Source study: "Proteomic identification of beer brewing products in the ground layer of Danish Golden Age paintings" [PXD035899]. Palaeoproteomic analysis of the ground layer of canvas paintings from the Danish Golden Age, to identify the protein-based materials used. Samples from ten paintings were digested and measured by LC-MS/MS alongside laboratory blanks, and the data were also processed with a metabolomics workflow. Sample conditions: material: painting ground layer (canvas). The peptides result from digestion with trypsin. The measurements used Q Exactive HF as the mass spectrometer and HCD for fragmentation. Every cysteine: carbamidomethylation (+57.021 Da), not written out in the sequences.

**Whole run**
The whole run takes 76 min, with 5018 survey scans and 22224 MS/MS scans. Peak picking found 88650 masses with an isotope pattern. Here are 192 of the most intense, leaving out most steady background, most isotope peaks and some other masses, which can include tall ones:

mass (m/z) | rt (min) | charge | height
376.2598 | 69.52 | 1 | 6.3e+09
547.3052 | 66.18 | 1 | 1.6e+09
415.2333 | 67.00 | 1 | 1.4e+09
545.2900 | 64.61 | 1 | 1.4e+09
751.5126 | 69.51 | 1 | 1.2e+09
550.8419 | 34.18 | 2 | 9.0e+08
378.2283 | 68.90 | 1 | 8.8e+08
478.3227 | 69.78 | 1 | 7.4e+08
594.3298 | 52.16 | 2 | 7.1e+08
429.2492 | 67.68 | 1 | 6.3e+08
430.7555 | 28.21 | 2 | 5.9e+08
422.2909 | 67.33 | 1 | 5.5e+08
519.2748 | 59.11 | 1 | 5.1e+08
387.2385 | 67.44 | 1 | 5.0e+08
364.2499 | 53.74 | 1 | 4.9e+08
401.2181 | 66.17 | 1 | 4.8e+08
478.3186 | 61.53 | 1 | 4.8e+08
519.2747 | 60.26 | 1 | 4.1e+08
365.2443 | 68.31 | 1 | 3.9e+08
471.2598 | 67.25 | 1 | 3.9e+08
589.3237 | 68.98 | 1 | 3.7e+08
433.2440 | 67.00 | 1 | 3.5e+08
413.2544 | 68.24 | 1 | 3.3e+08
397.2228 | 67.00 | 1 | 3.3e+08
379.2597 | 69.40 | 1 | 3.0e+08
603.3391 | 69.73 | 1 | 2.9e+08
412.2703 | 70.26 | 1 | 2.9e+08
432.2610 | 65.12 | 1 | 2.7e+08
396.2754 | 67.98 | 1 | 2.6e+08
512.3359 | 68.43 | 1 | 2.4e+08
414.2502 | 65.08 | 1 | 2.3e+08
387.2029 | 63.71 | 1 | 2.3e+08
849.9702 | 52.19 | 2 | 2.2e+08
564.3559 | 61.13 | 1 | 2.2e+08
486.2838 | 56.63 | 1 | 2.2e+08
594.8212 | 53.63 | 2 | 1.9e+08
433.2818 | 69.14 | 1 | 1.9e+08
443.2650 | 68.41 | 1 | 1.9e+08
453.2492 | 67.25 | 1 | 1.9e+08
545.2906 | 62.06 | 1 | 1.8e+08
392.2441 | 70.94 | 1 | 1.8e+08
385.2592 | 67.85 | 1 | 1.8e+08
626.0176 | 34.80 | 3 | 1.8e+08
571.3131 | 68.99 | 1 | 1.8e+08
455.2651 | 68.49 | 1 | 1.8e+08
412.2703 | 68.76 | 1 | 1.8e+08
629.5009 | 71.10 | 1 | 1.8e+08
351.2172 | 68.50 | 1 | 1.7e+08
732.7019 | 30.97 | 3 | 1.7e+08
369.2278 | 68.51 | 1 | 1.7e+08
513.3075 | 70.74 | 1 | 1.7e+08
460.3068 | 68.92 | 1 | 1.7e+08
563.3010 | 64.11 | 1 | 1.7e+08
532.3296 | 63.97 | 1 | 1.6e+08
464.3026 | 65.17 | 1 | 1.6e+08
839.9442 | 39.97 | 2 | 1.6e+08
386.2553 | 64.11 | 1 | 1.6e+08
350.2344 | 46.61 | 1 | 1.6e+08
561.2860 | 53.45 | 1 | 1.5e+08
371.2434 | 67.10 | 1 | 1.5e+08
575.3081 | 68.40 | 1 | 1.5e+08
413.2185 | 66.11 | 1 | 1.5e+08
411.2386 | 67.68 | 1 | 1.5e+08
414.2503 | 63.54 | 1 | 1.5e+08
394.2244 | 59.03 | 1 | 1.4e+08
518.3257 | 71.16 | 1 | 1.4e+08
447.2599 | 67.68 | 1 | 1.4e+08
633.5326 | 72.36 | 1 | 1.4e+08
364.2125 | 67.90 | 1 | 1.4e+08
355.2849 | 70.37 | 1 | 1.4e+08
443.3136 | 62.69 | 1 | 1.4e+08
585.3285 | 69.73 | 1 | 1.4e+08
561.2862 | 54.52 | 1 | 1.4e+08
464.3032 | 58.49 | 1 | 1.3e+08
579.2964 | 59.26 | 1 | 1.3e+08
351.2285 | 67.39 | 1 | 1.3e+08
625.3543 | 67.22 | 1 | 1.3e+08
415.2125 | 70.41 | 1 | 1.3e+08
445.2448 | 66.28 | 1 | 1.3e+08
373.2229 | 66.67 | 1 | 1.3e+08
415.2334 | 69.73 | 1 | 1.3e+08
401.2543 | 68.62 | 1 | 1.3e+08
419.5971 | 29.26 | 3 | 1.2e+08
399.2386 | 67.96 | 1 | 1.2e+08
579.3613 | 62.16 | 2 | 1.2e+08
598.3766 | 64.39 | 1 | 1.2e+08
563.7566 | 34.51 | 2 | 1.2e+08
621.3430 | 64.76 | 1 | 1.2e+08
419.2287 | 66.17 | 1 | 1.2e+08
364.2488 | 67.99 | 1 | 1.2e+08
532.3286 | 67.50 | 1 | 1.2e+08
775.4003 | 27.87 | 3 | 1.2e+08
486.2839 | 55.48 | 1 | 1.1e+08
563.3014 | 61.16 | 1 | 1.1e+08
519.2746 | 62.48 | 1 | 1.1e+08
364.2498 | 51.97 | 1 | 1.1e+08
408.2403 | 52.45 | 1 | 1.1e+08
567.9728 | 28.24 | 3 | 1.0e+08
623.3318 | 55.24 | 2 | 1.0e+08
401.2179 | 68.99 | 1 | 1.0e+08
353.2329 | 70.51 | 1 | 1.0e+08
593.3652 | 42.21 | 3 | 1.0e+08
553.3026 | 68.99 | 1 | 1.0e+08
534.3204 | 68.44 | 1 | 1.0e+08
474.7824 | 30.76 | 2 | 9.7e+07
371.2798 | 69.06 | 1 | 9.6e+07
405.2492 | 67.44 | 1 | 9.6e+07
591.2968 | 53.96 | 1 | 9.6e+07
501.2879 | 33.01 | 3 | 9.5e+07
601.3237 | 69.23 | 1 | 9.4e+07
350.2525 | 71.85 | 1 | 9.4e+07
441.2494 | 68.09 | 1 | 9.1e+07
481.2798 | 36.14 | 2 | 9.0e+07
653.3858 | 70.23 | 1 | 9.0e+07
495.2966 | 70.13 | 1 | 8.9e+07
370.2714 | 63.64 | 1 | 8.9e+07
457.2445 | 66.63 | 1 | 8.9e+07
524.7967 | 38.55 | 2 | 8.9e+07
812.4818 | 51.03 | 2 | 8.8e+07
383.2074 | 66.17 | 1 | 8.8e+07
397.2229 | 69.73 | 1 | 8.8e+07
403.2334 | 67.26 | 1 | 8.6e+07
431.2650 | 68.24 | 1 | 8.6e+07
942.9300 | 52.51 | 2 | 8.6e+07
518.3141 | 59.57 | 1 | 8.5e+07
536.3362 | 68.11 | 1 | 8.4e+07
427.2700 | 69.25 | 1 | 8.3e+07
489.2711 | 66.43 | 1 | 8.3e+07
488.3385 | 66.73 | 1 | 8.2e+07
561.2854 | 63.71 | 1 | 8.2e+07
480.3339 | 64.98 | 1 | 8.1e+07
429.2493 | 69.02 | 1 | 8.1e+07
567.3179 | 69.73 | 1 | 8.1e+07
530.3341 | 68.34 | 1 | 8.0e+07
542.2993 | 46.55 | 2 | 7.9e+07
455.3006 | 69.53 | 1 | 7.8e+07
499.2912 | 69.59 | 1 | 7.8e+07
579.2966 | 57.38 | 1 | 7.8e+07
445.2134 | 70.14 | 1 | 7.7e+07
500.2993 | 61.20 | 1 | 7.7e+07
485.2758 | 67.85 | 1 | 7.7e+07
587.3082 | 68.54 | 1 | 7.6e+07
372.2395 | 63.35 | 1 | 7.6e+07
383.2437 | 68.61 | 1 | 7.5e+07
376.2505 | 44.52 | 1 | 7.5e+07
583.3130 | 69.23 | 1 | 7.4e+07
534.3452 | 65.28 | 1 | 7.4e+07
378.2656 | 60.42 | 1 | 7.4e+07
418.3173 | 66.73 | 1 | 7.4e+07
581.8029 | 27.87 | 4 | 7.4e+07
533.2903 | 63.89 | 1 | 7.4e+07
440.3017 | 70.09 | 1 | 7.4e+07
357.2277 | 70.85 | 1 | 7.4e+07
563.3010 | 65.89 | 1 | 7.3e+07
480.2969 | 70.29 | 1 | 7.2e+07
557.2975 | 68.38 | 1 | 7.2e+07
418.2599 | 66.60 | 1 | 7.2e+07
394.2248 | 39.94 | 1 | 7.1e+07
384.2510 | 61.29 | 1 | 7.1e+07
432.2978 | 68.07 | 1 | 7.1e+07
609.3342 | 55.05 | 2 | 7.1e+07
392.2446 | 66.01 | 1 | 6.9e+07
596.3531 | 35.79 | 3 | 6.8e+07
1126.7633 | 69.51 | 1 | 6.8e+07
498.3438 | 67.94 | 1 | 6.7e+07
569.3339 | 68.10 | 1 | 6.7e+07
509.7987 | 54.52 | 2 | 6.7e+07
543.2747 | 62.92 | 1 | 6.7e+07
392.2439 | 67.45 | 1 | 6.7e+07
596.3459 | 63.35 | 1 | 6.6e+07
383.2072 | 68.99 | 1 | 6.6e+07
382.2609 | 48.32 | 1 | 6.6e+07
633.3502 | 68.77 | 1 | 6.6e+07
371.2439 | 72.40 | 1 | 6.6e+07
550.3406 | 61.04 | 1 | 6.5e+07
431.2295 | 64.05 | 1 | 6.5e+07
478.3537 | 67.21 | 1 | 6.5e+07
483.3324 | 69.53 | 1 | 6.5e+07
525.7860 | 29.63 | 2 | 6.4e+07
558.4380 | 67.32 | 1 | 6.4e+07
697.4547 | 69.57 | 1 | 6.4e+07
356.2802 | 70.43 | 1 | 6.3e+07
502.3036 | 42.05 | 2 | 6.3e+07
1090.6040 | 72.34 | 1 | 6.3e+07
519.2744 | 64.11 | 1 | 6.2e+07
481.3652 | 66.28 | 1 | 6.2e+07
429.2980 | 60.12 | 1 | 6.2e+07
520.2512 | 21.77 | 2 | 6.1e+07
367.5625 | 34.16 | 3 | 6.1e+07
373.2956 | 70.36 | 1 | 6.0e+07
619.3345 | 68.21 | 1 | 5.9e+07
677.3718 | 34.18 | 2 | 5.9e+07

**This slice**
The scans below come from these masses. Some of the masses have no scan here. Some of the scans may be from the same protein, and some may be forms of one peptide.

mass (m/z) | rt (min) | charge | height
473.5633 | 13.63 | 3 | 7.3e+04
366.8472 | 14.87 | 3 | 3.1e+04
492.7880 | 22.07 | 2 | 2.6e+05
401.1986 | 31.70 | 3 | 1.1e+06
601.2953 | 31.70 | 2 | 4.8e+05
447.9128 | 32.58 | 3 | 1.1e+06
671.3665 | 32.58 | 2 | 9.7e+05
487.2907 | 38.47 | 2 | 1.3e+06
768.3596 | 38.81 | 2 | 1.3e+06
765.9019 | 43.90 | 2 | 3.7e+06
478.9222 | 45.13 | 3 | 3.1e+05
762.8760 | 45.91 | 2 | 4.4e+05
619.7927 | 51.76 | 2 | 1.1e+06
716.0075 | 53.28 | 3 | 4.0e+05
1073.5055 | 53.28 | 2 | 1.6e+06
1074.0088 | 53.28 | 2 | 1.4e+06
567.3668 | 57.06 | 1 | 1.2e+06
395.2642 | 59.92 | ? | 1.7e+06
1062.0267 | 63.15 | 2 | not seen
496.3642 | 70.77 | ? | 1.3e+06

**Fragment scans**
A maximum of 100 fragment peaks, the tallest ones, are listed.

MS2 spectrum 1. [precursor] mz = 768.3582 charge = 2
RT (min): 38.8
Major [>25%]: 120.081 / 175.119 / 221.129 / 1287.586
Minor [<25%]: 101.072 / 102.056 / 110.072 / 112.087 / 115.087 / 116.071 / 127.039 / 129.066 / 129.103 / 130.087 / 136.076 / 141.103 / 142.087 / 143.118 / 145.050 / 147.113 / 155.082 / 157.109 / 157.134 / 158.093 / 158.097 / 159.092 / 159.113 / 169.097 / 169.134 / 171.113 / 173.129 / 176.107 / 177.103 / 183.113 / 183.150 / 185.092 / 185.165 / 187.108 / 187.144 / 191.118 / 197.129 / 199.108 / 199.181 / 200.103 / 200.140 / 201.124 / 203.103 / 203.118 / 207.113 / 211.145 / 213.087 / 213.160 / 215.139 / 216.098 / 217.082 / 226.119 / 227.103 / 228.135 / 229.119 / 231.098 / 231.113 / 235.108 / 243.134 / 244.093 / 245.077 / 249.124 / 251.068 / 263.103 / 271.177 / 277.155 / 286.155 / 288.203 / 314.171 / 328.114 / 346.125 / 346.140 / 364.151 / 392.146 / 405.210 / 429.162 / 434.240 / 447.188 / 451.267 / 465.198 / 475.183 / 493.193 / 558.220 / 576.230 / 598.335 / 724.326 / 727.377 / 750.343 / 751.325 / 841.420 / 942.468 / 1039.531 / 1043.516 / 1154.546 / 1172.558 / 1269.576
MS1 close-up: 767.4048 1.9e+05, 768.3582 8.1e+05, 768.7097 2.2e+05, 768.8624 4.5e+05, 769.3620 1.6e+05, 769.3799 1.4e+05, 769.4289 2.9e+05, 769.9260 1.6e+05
Interpreted peaks: {"102.06": "E immonium", "112.09": "R-NH3 immonium", "120.08": "F immonium", "136.08": "Y immonium", "157.11": "y1-H2O", "158.09": "y1-NH3", "175.12": "y1", "185.09": "int TT-H2O", "203.10": "int TT", "213.09": "int ET-H2O", "216.10": "int TN", "217.08": "int DE-CO", "221.13": "a2", "231.10": "int ET", "231.11": "b2-H2O", "235.11": "int FD-CO", "244.09": "int NE", "245.08": "int DE", "249.12": "b2", "263.10": "int FD", "271.18": "y2-NH3", "277.16": "int YL", "288.20": "y2", "328.11": "int DET-H2O", "346.13": "int DET", "346.14": "b3-H2O", "364.15": "b3", "392.15": "int FDE", "434.24": "y3-NH3", "451.27": "y3", "465.20": "a4", "475.18": "b4-H2O", "493.19": "b4", "576.23": "b5-H2O", "598.34": "y4", "727.38": "y5", "841.42": "y6", "942.47": "y7", "1043.52": "y8", "1154.55": "y9-H2O", "1172.56": "y9", "1269.58": "y10-H2O", "1287.59": "y10"}
Leading candidate: TFDETTNEFYLR
ID confidence: 0.99

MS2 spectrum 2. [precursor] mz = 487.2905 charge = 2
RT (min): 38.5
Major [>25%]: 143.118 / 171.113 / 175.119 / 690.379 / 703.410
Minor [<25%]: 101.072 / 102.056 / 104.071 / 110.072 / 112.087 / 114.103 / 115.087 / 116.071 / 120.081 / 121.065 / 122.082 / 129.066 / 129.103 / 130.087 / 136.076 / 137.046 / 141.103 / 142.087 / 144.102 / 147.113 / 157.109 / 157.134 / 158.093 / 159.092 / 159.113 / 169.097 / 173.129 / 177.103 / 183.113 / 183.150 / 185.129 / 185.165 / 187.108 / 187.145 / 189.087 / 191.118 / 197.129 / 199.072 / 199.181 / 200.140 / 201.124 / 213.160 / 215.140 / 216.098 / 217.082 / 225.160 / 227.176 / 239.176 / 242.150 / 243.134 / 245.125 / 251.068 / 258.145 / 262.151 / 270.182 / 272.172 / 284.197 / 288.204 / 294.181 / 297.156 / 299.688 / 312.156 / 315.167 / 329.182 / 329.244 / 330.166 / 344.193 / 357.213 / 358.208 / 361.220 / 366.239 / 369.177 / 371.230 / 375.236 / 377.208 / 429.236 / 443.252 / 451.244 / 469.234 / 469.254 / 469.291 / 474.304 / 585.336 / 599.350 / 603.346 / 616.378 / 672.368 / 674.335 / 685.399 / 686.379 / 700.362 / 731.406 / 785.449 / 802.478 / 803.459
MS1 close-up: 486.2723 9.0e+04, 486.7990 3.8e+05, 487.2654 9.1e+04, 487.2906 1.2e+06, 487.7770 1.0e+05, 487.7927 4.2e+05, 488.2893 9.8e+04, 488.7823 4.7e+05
Interpreted peaks: {"102.06": "E immonium", "112.09": "R-NH3 immonium", "143.12": "a2", "157.11": "y1-H2O", "158.09": "y1-NH3", "159.11": "int VS-CO", "169.10": "int VS-H2O", "171.11": "b2", "173.13": "int IS-CO", "175.12": "y1", "183.11": "int IS-H2O", "185.17": "int IV-CO", "187.11": "int VS", "189.09": "int SE-CO", "199.07": "int SE-H2O", "199.18": "int LI-CO", "201.12": "int IS", "213.16": "int IV", "215.14": "int EI-CO", "217.08": "int SE", "227.18": "int LI", "243.13": "int EI", "245.13": "y2-NH3", "262.15": "y2", "284.20": "b3", "312.16": "int ISE-H2O", "330.17": "int ISE", "344.19": "y3-NH3", "361.22": "y3", "371.23": "b4", "429.24": "int SEIV", "443.25": "int LISE", "474.30": "y4", "585.34": "y5-H2O", "603.35": "y5", "672.37": "y6-H2O", "690.38": "y6", "785.45": "y7-H2O", "803.46": "y7"}
Leading candidate: GLISEIVSR
ID confidence: 0.98

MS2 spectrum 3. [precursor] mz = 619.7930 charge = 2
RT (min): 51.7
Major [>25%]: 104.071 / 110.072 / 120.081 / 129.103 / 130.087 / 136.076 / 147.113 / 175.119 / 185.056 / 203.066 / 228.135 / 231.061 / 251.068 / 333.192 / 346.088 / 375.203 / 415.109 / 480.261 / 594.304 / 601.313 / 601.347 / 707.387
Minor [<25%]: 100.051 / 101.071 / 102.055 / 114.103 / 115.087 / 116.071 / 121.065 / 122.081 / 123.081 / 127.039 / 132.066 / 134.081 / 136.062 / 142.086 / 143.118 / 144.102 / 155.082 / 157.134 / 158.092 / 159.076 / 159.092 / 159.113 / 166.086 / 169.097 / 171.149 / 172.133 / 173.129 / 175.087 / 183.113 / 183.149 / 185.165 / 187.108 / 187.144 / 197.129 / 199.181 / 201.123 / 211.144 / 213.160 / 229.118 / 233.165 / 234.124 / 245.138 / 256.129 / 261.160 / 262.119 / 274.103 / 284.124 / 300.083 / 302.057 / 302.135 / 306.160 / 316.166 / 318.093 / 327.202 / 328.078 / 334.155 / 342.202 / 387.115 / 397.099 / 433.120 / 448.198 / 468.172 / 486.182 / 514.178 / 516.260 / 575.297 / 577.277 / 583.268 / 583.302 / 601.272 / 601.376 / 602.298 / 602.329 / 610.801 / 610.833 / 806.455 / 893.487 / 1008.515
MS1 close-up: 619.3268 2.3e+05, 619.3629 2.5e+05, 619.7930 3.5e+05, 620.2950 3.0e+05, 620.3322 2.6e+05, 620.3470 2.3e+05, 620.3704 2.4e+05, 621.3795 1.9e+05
Interpreted peaks: {"120.08": "F immonium", "129.10": "y1-H2O", "130.09": "y1-NH3", "147.11": "y1", "159.09": "W immonium", "159.11": "int SV-CO", "169.10": "int SV-H2O", "185.17": "int VL-CO", "187.11": "int SV", "203.07": "a2", "213.16": "int VL", "228.14": "int LN", "231.06": "b2", "234.12": "int NF-CO", "262.12": "int NF", "284.12": "int DSV-H2O", "302.14": "int DSV", "306.16": "int FW-CO", "316.17": "y2-NH3", "318.09": "a3", "327.20": "int VLN", "328.08": "b3-H2O", "333.19": "y2", "334.16": "int FW", "346.09": "b3", "375.20": "int LNF", "415.11": "b4-H2O", "433.12": "b4", "448.20": "int NFW", "480.26": "y3", "514.18": "b5-H2O", "577.28": "y4-NH3", "594.30": "y4", "707.39": "y5", "806.46": "y6", "893.49": "y7", "1008.52": "y8"}
Leading candidate: DDDSVLNFWK
ID confidence: 0.99

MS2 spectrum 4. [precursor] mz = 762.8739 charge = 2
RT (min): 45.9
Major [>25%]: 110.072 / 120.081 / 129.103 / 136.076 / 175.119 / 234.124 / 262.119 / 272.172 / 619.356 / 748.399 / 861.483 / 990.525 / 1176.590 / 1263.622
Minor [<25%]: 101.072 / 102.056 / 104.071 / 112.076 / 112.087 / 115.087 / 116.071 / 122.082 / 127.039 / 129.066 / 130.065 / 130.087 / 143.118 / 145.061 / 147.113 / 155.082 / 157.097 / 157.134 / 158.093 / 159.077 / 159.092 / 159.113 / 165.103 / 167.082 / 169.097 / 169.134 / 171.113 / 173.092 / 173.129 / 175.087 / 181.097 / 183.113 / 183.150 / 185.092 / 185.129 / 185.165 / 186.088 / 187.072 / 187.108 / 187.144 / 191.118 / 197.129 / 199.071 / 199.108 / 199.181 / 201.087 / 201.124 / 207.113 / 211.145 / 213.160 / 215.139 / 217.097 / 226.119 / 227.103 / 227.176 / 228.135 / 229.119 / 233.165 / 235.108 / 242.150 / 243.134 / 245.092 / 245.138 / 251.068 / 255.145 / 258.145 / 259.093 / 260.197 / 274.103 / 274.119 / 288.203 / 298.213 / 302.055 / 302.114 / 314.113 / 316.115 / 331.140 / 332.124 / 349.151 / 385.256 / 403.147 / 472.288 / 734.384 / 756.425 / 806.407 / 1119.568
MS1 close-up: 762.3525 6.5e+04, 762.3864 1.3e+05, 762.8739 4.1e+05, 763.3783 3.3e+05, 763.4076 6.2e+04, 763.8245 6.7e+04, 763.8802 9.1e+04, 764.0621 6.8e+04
Interpreted peaks: {"102.06": "E immonium", "112.09": "R-NH3 immonium", "120.08": "F immonium", "145.06": "int SG", "158.09": "y1-NH3", "159.08": "int GE-CO", "173.13": "int SL-CO", "175.12": "y1", "183.11": "int SL-H2O", "183.15": "int LP-CO", "187.07": "int GE", "201.12": "int SL", "207.11": "int FS-CO", "211.15": "int LP", "215.14": "int EI-CO", "217.10": "int FS-H2O", "234.12": "a2", "235.11": "int FS", "243.13": "int EI", "245.09": "b2-NH3", "255.15": "y2-NH3", "259.09": "int EE", "262.12": "b2", "272.17": "y2", "274.10": "int SGE", "316.12": "int GEE", "331.14": "b3-H2O", "332.12": "b3-NH3", "349.15": "b3", "385.26": "y3", "403.15": "int SGEE", "472.29": "y4", "619.36": "y5", "748.40": "y6", "861.48": "y7", "990.53": "y8", "1119.57": "y9", "1176.59": "y10", "1263.62": "y11"}
Leading candidate: NFSGEEIEFSLPR
ID confidence: 0.99

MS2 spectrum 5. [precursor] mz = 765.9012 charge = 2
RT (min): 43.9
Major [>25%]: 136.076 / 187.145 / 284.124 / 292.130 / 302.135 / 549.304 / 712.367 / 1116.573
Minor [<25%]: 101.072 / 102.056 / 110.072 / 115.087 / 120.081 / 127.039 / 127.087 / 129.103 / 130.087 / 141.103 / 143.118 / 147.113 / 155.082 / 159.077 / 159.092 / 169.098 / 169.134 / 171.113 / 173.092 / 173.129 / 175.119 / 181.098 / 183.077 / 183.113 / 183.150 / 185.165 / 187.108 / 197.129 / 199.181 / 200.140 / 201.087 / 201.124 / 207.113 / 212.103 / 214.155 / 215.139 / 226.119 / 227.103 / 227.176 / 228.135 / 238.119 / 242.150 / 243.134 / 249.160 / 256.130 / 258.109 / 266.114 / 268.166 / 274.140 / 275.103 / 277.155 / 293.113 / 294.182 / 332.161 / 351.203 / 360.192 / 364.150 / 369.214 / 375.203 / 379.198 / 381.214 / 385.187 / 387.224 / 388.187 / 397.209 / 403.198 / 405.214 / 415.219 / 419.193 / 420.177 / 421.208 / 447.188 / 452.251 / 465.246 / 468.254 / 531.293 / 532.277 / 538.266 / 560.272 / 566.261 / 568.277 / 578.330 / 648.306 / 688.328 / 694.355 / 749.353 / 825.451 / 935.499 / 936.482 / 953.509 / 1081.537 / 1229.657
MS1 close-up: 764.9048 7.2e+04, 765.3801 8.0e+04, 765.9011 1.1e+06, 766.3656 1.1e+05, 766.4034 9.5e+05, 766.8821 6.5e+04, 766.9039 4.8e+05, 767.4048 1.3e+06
Interpreted peaks: {"101.07": "Q immonium", "102.06": "a1", "120.08": "F immonium", "129.10": "y1-H2O", "130.09": "y1-NH3", "136.08": "Y immonium", "141.10": "int PA-CO", "147.11": "y1", "159.08": "int AS", "169.10": "int PA", "173.09": "a2", "183.08": "b2-H2O", "187.15": "int TI-CO", "197.13": "int TI-H2O", "201.09": "b2", "214.16": "int QI-CO", "215.14": "int TI", "238.12": "int PAS-H2O", "242.15": "int QI", "256.13": "int PAS", "274.14": "a3", "277.16": "y2-NH3", "284.12": "b3-H2O", "292.13": "int YQ", "294.18": "y2", "302.14": "b3", "332.16": "int YPA", "381.21": "y3", "387.22": "a4", "397.21": "b4-H2O", "403.20": "int PASF", "405.21": "int IYQ", "415.22": "b4", "419.19": "int YPAS", "452.25": "y4", "468.25": "y8-H2O++", "531.29": "y5-H2O", "532.28": "y5-NH3", "549.30": "y5", "560.27": "b5-H2O", "568.28": "int YQIY", "688.33": "b6-H2O", "694.36": "y6-H2O", "712.37": "y6", "825.45": "y7", "935.50": "y8-H2O", "936.48": "y8-NH3", "953.51": "y8", "1116.57": "y9", "1229.66": "y10"}
Leading candidate: EATIYQIYPASFK
ID confidence: 0.99

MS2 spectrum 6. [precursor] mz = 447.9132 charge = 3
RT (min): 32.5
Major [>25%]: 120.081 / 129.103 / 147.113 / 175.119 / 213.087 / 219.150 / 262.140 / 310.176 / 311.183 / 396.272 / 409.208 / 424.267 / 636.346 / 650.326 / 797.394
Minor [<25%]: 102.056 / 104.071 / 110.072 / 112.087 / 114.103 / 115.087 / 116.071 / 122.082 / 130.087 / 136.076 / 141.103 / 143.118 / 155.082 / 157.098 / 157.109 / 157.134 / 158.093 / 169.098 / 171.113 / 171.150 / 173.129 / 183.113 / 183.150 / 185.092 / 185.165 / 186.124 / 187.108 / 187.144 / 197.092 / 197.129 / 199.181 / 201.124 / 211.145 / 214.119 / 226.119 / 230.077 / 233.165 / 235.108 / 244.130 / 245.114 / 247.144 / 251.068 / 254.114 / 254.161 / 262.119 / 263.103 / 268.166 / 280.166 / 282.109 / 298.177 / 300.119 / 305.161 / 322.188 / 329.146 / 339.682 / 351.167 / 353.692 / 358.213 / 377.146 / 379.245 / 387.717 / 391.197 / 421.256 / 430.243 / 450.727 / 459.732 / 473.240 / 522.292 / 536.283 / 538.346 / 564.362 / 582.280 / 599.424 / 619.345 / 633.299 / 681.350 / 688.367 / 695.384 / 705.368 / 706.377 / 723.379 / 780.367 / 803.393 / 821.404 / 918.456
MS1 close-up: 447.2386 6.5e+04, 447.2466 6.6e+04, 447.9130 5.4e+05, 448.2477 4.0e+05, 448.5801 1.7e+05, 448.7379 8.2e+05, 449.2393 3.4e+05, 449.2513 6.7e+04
Interpreted peaks: {"112.09": "R-NH3 immonium", "120.08": "F immonium", "129.10": "y1-H2O", "130.09": "y1-NH3", "143.12": "int GL-CO", "147.11": "y1", "155.08": "int PG", "157.10": "int SP-CO", "171.11": "int GL", "183.15": "int LP-CO", "185.09": "int SP", "211.15": "int LP", "213.09": "int PD", "235.11": "int FD-CO", "244.13": "y2-H2O", "245.11": "y2-NH3", "254.16": "b2", "262.14": "y2", "263.10": "int FD", "268.17": "int PGL", "280.17": "int SPI-H2O", "282.11": "int PDS-H2O", "298.18": "int SPI", "300.12": "int PDS", "310.18": "y5++", "311.18": "b3", "353.69": "y6++", "358.21": "int PIF", "391.20": "y3-H2O", "396.27": "a4", "409.21": "y3", "424.27": "b4", "450.73": "y8-H2O++", "459.73": "y8++", "473.24": "int PIFD", "522.29": "y4", "619.35": "y5", "636.35": "b6", "688.37": "y6-H2O", "695.38": "a7", "705.37": "b7-H2O", "706.38": "y6", "723.38": "b7", "821.40": "y7", "918.46": "y8"}
Leading candidate: RPGLPDSPIFDK
ID confidence: 0.99

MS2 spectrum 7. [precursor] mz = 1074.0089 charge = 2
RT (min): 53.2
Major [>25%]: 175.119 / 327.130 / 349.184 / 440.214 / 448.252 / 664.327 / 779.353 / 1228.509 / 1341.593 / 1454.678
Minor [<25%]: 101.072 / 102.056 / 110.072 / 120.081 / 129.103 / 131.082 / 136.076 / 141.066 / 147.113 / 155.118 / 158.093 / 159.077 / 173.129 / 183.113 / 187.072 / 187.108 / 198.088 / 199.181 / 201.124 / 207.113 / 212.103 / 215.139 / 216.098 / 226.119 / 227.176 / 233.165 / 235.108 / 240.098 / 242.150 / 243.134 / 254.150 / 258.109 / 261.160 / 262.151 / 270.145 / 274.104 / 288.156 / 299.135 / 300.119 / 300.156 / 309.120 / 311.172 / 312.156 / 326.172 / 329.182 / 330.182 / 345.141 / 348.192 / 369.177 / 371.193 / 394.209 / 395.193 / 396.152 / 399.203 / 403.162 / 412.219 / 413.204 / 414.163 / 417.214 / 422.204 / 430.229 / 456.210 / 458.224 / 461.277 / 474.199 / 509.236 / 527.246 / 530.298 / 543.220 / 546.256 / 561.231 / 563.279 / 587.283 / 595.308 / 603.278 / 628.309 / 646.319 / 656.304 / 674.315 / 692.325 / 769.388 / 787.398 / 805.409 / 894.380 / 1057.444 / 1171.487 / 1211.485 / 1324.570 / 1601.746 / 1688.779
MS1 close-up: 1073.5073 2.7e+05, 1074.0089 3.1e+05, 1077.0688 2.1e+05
Interpreted peaks: {"102.06": "a1", "120.08": "F immonium", "136.08": "Y immonium", "158.09": "y1-NH3", "159.08": "a2", "173.13": "int SL-CO", "175.12": "y1", "183.11": "int SL-H2O", "187.07": "b2", "187.11": "int VS", "198.09": "int GAS-H2O", "199.18": "int IL-CO", "201.12": "int SL", "207.11": "int SF-CO", "216.10": "int GAS", "227.18": "int IL", "233.17": "int FI-CO", "235.11": "int SF", "240.10": "b3-H2O", "258.11": "b3", "261.16": "int FI", "262.15": "y2", "270.15": "int SLS-H2O", "288.16": "int SLS", "327.13": "b4-H2O", "329.18": "int GASL", "330.18": "int LSF-H2O", "345.14": "b4", "348.19": "int LSF", "349.18": "y3", "430.23": "a5", "440.21": "b5-H2O", "448.25": "y4", "458.22": "b5", "461.28": "int LSFI", "527.25": "b6-H2O", "546.26": "y5-NH3", "563.28": "y5", "646.32": "y6-H2O", "664.33": "y6", "674.32": "b7-H2O", "692.33": "b7", "779.35": "y7", "787.40": "b8-H2O", "805.41": "b8", "894.38": "y8", "1057.44": "y9", "1171.49": "y10", "1211.49": "y11-NH3", "1228.51": "y11", "1324.57": "y12-NH3", "1341.59": "y12", "1454.68": "y13", "1601.75": "y14", "1688.78": "y15"}
Leading candidate: EGASLSFILGNYDDTDVSSR at M+1
ID confidence: 0.99

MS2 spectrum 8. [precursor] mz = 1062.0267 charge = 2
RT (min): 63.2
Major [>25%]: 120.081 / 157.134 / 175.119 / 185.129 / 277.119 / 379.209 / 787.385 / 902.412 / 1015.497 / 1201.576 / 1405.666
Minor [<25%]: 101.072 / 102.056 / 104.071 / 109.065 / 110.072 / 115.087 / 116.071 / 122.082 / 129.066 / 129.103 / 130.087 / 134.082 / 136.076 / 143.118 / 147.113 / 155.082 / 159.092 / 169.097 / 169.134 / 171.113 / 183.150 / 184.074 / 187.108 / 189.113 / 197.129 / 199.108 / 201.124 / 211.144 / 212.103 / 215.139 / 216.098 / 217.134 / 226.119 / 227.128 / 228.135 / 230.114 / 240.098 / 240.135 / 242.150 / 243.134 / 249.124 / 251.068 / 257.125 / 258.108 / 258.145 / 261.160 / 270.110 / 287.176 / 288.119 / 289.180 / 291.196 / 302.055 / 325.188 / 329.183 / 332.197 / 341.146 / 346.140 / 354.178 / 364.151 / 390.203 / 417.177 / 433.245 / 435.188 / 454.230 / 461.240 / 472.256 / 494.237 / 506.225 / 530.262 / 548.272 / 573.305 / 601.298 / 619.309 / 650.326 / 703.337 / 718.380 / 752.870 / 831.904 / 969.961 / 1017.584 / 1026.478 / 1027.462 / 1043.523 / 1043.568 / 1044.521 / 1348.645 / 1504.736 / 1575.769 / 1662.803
Interpreted peaks: {"102.06": "E immonium", "110.07": "H immonium", "120.08": "F immonium", "143.12": "int AV-CO", "157.13": "a2", "159.09": "W immonium", "171.11": "int AV", "175.12": "y1", "185.13": "b2", "228.14": "int AVG", "240.14": "int SAV-H2O", "249.12": "int FE-CO", "258.15": "int SAV", "261.16": "int IF", "270.11": "int ESA-H2O", "277.12": "int FE", "288.12": "int ESA", "332.20": "b3", "346.14": "int FES-H2O", "364.15": "int FES", "379.21": "y3", "390.20": "int IFE", "433.25": "a4", "435.19": "int FESA", "461.24": "b4", "494.24": "y4", "530.26": "b5-H2O", "548.27": "b5", "619.31": "b6", "650.33": "y6", "703.34": "y12++", "718.38": "b7", "752.87": "y13++", "787.39": "y7", "831.90": "y15++", "902.41": "y8", "969.96": "y17++", "1015.50": "y9", "1201.58": "y10", "1348.65": "y11", "1405.67": "y12", "1504.74": "y13", "1575.77": "y14", "1662.80": "y15"}
Leading candidate: AIFESAVGFWLDHGVDGFR
ID confidence: 0.99

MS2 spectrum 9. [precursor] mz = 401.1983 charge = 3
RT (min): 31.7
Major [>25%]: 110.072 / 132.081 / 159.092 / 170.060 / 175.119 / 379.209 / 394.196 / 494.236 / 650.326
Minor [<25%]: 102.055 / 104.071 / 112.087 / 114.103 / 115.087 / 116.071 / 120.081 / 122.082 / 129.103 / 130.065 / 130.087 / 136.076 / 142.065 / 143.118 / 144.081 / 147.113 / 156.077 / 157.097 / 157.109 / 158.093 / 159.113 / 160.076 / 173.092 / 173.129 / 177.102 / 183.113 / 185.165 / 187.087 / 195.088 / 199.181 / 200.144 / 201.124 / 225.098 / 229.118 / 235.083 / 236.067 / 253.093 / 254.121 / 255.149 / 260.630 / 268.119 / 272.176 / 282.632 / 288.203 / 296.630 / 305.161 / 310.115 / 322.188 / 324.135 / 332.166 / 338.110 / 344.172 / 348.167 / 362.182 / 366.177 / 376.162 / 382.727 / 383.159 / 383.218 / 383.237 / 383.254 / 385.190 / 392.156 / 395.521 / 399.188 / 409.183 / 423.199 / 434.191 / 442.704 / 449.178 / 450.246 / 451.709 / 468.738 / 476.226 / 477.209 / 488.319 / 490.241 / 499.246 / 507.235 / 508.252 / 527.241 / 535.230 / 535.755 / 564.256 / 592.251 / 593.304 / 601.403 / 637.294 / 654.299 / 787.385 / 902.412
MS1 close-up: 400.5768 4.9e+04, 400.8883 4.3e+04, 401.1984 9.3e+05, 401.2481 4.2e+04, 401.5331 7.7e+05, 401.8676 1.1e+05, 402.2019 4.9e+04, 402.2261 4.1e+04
Relative to scan 8, the neutral mass is about 921.47 Da lighter. The peaks in common include that scan's y1, y3, y4, y6, y7 and y8.
Interpreted peaks: {"110.07": "H immonium", "112.09": "R-NH3 immonium", "120.08": "F immonium", "129.10": "int GV-CO", "157.10": "int GV", "157.11": "y1-H2O", "158.09": "y1-NH3", "159.09": "W immonium", "175.12": "y1", "195.09": "int HG", "201.12": "int LD-CO", "225.10": "int DH-CO", "229.12": "int LD", "253.09": "int DH", "272.18": "a2", "305.16": "y2-NH3", "310.12": "int DHG", "322.19": "y2", "362.18": "y3-NH3", "366.18": "int LDH", "379.21": "y3", "385.19": "y7-H2O++", "394.20": "y7++", "395.52": "precursor-NH3+++", "409.18": "int DHGV", "423.20": "int LDHG", "442.70": "y8-H2O++", "451.71": "y8++", "476.23": "y4-H2O", "477.21": "y4-NH3", "494.24": "y4", "499.25": "y9-H2O++", "508.25": "y9++", "593.30": "y5", "650.33": "y6", "787.39": "y7", "902.41": "y8"}
Leading candidate: WLDHGVDGFR
ID confidence: 0.99

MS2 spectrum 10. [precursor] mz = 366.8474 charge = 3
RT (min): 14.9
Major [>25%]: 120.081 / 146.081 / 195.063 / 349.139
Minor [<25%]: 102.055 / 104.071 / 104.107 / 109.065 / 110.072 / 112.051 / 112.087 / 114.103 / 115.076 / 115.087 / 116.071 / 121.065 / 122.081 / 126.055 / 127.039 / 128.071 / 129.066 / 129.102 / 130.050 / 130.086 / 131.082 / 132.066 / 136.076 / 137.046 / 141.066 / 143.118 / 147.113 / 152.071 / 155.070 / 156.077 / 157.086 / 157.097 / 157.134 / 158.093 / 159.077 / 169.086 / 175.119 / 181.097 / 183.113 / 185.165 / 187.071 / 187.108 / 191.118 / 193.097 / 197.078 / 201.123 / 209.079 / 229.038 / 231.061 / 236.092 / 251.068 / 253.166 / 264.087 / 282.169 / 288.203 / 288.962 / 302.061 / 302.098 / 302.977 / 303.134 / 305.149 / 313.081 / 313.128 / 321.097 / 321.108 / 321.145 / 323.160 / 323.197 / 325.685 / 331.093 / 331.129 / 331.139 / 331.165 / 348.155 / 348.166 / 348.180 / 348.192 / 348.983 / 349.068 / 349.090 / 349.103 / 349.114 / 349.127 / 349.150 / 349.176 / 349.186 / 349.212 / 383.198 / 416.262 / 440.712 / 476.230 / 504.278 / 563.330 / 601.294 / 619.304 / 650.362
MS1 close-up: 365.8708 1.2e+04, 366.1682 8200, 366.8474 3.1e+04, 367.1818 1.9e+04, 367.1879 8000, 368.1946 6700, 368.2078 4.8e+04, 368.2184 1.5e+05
Interpreted peaks: {"112.09": "R-NH3 immonium", "120.08": "F immonium", "136.08": "Y immonium", "158.09": "y1-NH3", "175.12": "y1", "191.12": "a2", "282.17": "y4++", "325.69": "y5++", "383.20": "y6++", "440.71": "y7++", "476.23": "y8++", "563.33": "y4", "650.36": "y5"}
Leading candidate: FADDSPKYR
ID confidence: 0.99

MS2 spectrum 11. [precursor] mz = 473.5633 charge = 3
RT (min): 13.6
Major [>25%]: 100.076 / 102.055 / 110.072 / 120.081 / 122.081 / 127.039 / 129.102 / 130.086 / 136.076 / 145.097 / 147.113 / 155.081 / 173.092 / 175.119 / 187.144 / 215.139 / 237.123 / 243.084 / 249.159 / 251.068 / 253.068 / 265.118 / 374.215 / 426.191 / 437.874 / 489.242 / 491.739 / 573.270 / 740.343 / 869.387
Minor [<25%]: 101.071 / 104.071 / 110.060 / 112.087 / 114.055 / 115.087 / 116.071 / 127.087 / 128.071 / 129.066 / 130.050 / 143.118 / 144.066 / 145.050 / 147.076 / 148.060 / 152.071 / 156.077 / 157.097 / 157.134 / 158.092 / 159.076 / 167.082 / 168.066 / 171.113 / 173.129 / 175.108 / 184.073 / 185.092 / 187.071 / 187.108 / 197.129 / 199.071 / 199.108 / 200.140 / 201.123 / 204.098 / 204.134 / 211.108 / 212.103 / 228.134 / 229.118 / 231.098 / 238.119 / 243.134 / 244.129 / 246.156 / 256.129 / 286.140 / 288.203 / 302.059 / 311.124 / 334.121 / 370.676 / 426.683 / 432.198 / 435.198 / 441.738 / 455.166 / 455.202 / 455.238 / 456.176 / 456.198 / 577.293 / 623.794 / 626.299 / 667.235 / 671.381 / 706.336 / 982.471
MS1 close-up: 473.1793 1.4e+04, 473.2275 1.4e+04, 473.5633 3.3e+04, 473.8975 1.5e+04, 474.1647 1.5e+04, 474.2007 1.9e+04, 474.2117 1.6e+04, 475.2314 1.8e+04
Interpreted peaks: {"101.07": "Q immonium", "102.06": "E immonium", "110.07": "H immonium", "112.09": "R-NH3 immonium", "136.08": "Y immonium", "145.10": "a2", "155.08": "b2-H2O", "158.09": "y1-NH3", "173.09": "b2", "175.12": "y1", "246.16": "y2", "256.13": "b3-H2O", "370.68": "y6++", "374.22": "y3", "426.19": "y7-H2O++", "426.68": "y7-NH3++", "435.20": "y7++", "489.24": "y4", "491.74": "y8++", "573.27": "y9++", "623.79": "y10++", "626.30": "y5", "740.34": "y6", "869.39": "y7", "982.47": "y8"}
Leading candidate: ATTYIENHDQAR
ID confidence: 0.99

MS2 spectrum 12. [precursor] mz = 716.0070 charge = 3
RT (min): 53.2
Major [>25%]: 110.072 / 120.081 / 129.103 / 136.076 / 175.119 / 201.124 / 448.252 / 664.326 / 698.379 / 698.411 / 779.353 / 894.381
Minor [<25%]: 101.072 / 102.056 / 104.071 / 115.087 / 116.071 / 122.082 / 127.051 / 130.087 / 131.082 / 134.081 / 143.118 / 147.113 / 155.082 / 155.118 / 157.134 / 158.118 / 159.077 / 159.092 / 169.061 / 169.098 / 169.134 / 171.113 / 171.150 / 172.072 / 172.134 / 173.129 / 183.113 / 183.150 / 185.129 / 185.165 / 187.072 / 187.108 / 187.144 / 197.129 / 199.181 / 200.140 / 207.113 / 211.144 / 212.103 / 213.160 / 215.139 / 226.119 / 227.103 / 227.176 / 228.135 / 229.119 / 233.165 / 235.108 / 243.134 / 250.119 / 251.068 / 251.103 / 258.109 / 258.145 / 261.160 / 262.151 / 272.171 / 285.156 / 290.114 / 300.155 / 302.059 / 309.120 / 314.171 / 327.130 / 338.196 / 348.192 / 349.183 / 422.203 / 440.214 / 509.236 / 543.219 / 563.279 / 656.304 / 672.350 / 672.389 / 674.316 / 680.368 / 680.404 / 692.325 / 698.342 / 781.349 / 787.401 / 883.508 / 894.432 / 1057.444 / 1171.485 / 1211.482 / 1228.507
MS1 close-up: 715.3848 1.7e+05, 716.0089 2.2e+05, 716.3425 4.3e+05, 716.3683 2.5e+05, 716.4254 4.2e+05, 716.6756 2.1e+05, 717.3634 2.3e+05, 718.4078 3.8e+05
Interpreted peaks: {"102.06": "a1", "120.08": "F immonium", "136.08": "Y immonium", "159.08": "a2", "169.06": "b2-H2O", "175.12": "y1", "187.07": "b2", "258.11": "b3", "262.15": "y2", "285.16": "int LGN", "327.13": "b4-H2O", "348.19": "int LSF", "349.18": "y3", "440.21": "b5-H2O", "448.25": "y4", "563.28": "y5", "664.33": "y6", "674.32": "b7-H2O", "692.33": "b7", "779.35": "y7", "787.40": "b8-H2O", "894.38": "y8", "1057.44": "y9", "1171.49": "y10", "1211.48": "y11-NH3", "1228.51": "y11"}
Leading candidate: EGASLSFILGNYDDTDVSSR
ID confidence: 0.99

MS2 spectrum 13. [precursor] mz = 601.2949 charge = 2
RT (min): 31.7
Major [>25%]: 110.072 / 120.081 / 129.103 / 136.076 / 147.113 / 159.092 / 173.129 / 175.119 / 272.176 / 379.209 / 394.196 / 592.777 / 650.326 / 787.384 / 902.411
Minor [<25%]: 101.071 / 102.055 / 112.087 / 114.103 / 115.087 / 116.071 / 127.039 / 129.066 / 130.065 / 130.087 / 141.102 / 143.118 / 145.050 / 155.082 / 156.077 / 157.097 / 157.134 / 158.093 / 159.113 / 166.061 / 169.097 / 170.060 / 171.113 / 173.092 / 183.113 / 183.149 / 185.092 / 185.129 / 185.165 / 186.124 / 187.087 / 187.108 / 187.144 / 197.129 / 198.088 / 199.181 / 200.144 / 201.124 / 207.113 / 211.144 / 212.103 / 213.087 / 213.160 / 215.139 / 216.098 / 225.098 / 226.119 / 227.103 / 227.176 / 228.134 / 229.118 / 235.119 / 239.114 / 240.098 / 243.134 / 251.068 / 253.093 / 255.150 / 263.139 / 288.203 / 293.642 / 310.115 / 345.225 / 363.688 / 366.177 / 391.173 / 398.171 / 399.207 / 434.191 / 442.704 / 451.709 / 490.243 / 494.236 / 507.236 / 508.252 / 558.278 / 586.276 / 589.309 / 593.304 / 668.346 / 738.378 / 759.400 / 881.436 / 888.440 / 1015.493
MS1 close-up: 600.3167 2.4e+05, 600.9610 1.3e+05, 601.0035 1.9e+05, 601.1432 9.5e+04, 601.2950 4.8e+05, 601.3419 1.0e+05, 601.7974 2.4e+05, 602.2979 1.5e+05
Same neutral mass as scan 9, in a different charge state and at about the same time. The peaks in common include scan 9's y4, y5, y6, y7, y7++, y8, y8++ and y9++.
Interpreted peaks: {"110.07": "H immonium", "112.09": "R-NH3 immonium", "120.08": "F immonium", "129.10": "int GV-CO", "157.10": "int GV", "158.09": "y1-NH3", "159.09": "W immonium", "175.12": "y1", "201.12": "int LD-CO", "225.10": "int DH-CO", "229.12": "int LD", "253.09": "int DH", "272.18": "a2", "310.12": "int DHG", "366.18": "int LDH", "379.21": "y3", "394.20": "y7++", "442.70": "y8-H2O++", "451.71": "y8++", "494.24": "y4", "508.25": "y9++", "592.78": "precursor-NH3++", "593.30": "y5", "650.33": "y6", "787.38": "y7", "902.41": "y8", "1015.49": "y9"}
Leading candidate: WLDHGVDGFR
ID confidence: 0.99

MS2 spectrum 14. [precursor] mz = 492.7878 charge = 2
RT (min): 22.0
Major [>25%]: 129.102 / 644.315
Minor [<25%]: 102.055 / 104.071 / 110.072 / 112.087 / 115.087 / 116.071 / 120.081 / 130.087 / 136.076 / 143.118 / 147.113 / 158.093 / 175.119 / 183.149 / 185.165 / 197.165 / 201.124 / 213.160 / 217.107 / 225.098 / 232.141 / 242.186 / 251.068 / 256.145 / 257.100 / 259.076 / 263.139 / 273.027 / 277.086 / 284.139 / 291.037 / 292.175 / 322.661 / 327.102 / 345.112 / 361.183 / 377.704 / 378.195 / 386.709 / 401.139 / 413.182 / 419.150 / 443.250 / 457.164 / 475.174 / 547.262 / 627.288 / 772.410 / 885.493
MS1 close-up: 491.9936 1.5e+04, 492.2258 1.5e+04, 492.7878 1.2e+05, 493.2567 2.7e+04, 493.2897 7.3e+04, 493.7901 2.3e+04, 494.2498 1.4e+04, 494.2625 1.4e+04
Interpreted peaks: {"102.06": "E immonium", "112.09": "R-NH3 immonium", "158.09": "y1-NH3", "175.12": "y1", "185.17": "a2", "213.16": "b2", "232.14": "y2", "242.19": "int LK", "256.15": "int PW-CO", "284.14": "int PW", "322.66": "y5++", "361.18": "y3", "377.70": "y6-H2O++", "378.20": "y6-NH3++", "386.71": "y6++", "413.18": "int PWE", "443.25": "y7++", "547.26": "y4", "627.29": "y5-NH3", "644.32": "y5", "772.41": "y6", "885.49": "y7"}
Leading candidate: VLKPWEGR
ID confidence: 0.99

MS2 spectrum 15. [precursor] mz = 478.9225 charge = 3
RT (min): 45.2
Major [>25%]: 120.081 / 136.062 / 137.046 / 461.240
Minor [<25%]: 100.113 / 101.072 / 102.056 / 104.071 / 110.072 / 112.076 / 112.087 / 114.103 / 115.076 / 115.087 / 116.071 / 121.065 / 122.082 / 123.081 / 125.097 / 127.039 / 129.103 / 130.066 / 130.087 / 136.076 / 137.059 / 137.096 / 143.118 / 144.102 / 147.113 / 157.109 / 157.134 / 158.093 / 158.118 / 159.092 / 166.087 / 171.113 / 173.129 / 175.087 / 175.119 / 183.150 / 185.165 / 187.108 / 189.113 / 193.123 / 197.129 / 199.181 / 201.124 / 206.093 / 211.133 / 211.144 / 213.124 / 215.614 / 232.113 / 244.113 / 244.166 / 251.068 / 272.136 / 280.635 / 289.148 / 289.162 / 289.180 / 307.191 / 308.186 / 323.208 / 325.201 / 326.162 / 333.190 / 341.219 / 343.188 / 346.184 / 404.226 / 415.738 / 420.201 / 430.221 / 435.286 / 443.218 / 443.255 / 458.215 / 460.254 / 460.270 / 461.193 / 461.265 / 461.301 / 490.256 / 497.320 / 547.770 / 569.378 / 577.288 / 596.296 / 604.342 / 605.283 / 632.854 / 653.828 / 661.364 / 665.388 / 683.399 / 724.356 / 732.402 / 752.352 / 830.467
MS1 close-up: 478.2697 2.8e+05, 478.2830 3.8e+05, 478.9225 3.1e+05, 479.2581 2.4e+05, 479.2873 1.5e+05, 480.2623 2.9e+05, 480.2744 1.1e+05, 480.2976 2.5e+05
Interpreted peaks: {"112.09": "R-NH3 immonium", "120.08": "F immonium", "129.10": "y1-H2O", "130.09": "y1-NH3", "147.11": "y1", "159.09": "W immonium", "171.11": "y3++", "244.17": "y2", "272.14": "b2", "323.21": "y3-H2O", "341.22": "y3", "415.74": "y6++", "430.22": "a3", "458.22": "b3", "490.26": "int FWR", "497.32": "y4", "547.77": "b7++", "577.29": "a4", "596.30": "b8++", "605.28": "b4", "683.40": "y5", "724.36": "a5", "752.35": "b5", "830.47": "y6"}
Leading candidate: RDWFFWRPPK
ID confidence: 0.99

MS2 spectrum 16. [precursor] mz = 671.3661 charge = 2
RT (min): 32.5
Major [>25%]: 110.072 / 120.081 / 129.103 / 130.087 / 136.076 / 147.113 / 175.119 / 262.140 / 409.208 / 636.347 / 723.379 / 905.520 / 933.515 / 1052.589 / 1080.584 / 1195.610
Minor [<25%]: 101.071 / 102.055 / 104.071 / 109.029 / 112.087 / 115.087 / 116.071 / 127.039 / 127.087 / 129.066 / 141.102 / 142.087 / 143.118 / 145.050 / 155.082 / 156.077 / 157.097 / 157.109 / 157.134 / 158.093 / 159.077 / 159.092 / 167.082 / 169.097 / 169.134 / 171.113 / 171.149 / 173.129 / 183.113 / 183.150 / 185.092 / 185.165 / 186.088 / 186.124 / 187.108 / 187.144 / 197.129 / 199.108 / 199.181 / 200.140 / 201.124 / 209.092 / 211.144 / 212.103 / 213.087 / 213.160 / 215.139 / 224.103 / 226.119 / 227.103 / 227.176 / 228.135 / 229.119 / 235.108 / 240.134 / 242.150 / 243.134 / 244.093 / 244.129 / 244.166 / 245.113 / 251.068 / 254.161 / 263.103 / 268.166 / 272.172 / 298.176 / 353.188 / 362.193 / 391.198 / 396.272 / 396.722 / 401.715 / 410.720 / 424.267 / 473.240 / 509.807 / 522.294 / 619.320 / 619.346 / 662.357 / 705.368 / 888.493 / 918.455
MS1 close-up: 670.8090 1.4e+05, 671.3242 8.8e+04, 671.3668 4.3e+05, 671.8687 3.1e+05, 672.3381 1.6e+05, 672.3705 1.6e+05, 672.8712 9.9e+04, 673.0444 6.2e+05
The same neutral mass as scan 6, at another charge and at about the same time. Shared peaks include that scan's b6, b7, y1, y2, y3, y4, y5 and y8.
Interpreted peaks: {"112.09": "R-NH3 immonium", "120.08": "F immonium", "127.09": "int PG-CO", "129.10": "y1-H2O", "130.09": "y1-NH3", "143.12": "int GL-CO", "147.11": "y1", "155.08": "int PG", "157.10": "int SP-CO", "167.08": "int SP-H2O", "171.11": "int GL", "183.15": "int LP-CO", "185.09": "int SP", "211.14": "int LP", "213.09": "int PD", "235.11": "int FD-CO", "244.13": "y2-H2O", "245.11": "y2-NH3", "254.16": "b2", "262.14": "y2", "263.10": "int FD", "268.17": "int PGL", "298.18": "int SPI", "353.19": "b7-H2O++", "362.19": "b7++", "391.20": "y3-H2O", "396.27": "a4", "401.72": "b8-H2O++", "409.21": "y3", "410.72": "b8++", "424.27": "b4", "473.24": "int PIFD", "522.29": "y4", "619.32": "b6-NH3", "619.35": "y5", "636.35": "b6", "662.36": "precursor-H2O++", "705.37": "b7-H2O", "723.38": "b7", "905.52": "a9", "918.46": "y8", "933.52": "b9", "1052.59": "a10", "1080.58": "b10", "1195.61": "b11"}
Leading candidate: RPGLPDSPIFDK
ID confidence: 0.99

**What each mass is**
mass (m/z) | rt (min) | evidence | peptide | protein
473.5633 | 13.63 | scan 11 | ATTYIENHDQAR | MAL32 (or a close relative)
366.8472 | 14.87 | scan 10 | FADDSPKYR | MAL32 (or a close relative)
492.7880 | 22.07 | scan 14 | VLKPWEGR | MAL32 (or a close relative)
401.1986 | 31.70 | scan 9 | WLDHGVDGFR | MAL32 (or a close relative)
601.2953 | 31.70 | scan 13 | WLDHGVDGFR | MAL32 (or a close relative)
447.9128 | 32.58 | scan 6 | RPGLPDSPIFDK | MAL32 (or a close relative)
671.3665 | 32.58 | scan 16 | RPGLPDSPIFDK | MAL32 (or a close relative)
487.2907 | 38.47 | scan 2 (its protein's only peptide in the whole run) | GLISEIVSR | Nucleoside diphosphate kinase (A0A3B5Z682) (rests on one peptide)
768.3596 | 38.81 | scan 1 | TFDETTNEFYLR | MAL32 (or a close relative)
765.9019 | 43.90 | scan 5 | EATIYQIYPASFK | MAL32 (or a close relative)
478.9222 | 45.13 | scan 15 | RDWFFWRPPK | MAL32 (or a close relative)
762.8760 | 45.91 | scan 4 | NFSGEEIEFSLPR | MAL32 (or a close relative)
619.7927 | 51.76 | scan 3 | DDDSVLNFWK | MAL32 (or a close relative)
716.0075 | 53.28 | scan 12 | EGASLSFILGNYDDTDVSSR | MAL32 (or a close relative)
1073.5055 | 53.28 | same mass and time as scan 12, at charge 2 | EGASLSFILGNYDDTDVSSR | MAL32 (or a close relative)
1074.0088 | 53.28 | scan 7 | EGASLSFILGNYDDTDVSSR at M+1 | MAL32 (or a close relative)
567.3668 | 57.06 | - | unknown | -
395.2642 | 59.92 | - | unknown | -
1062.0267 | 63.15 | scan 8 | AIFESAVGFWLDHGVDGFR | MAL32 (or a close relative)
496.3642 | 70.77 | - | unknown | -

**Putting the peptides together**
- Scans 1, 3, 4, 5, 6, 7, 8, 9, 10, 11, 12, 13, 14, 15 and 16: 12 peptides of Alpha-glucosidase MAL32 (MAL32, P38158, Saccharomyces cerevisiae). These scans cover residues 16-28, 131-140, 164-175, 194-212, 222-233, 341-352, 357-365, 484-493 and 539-579 of its 584 residues. Each could also come from a close relative.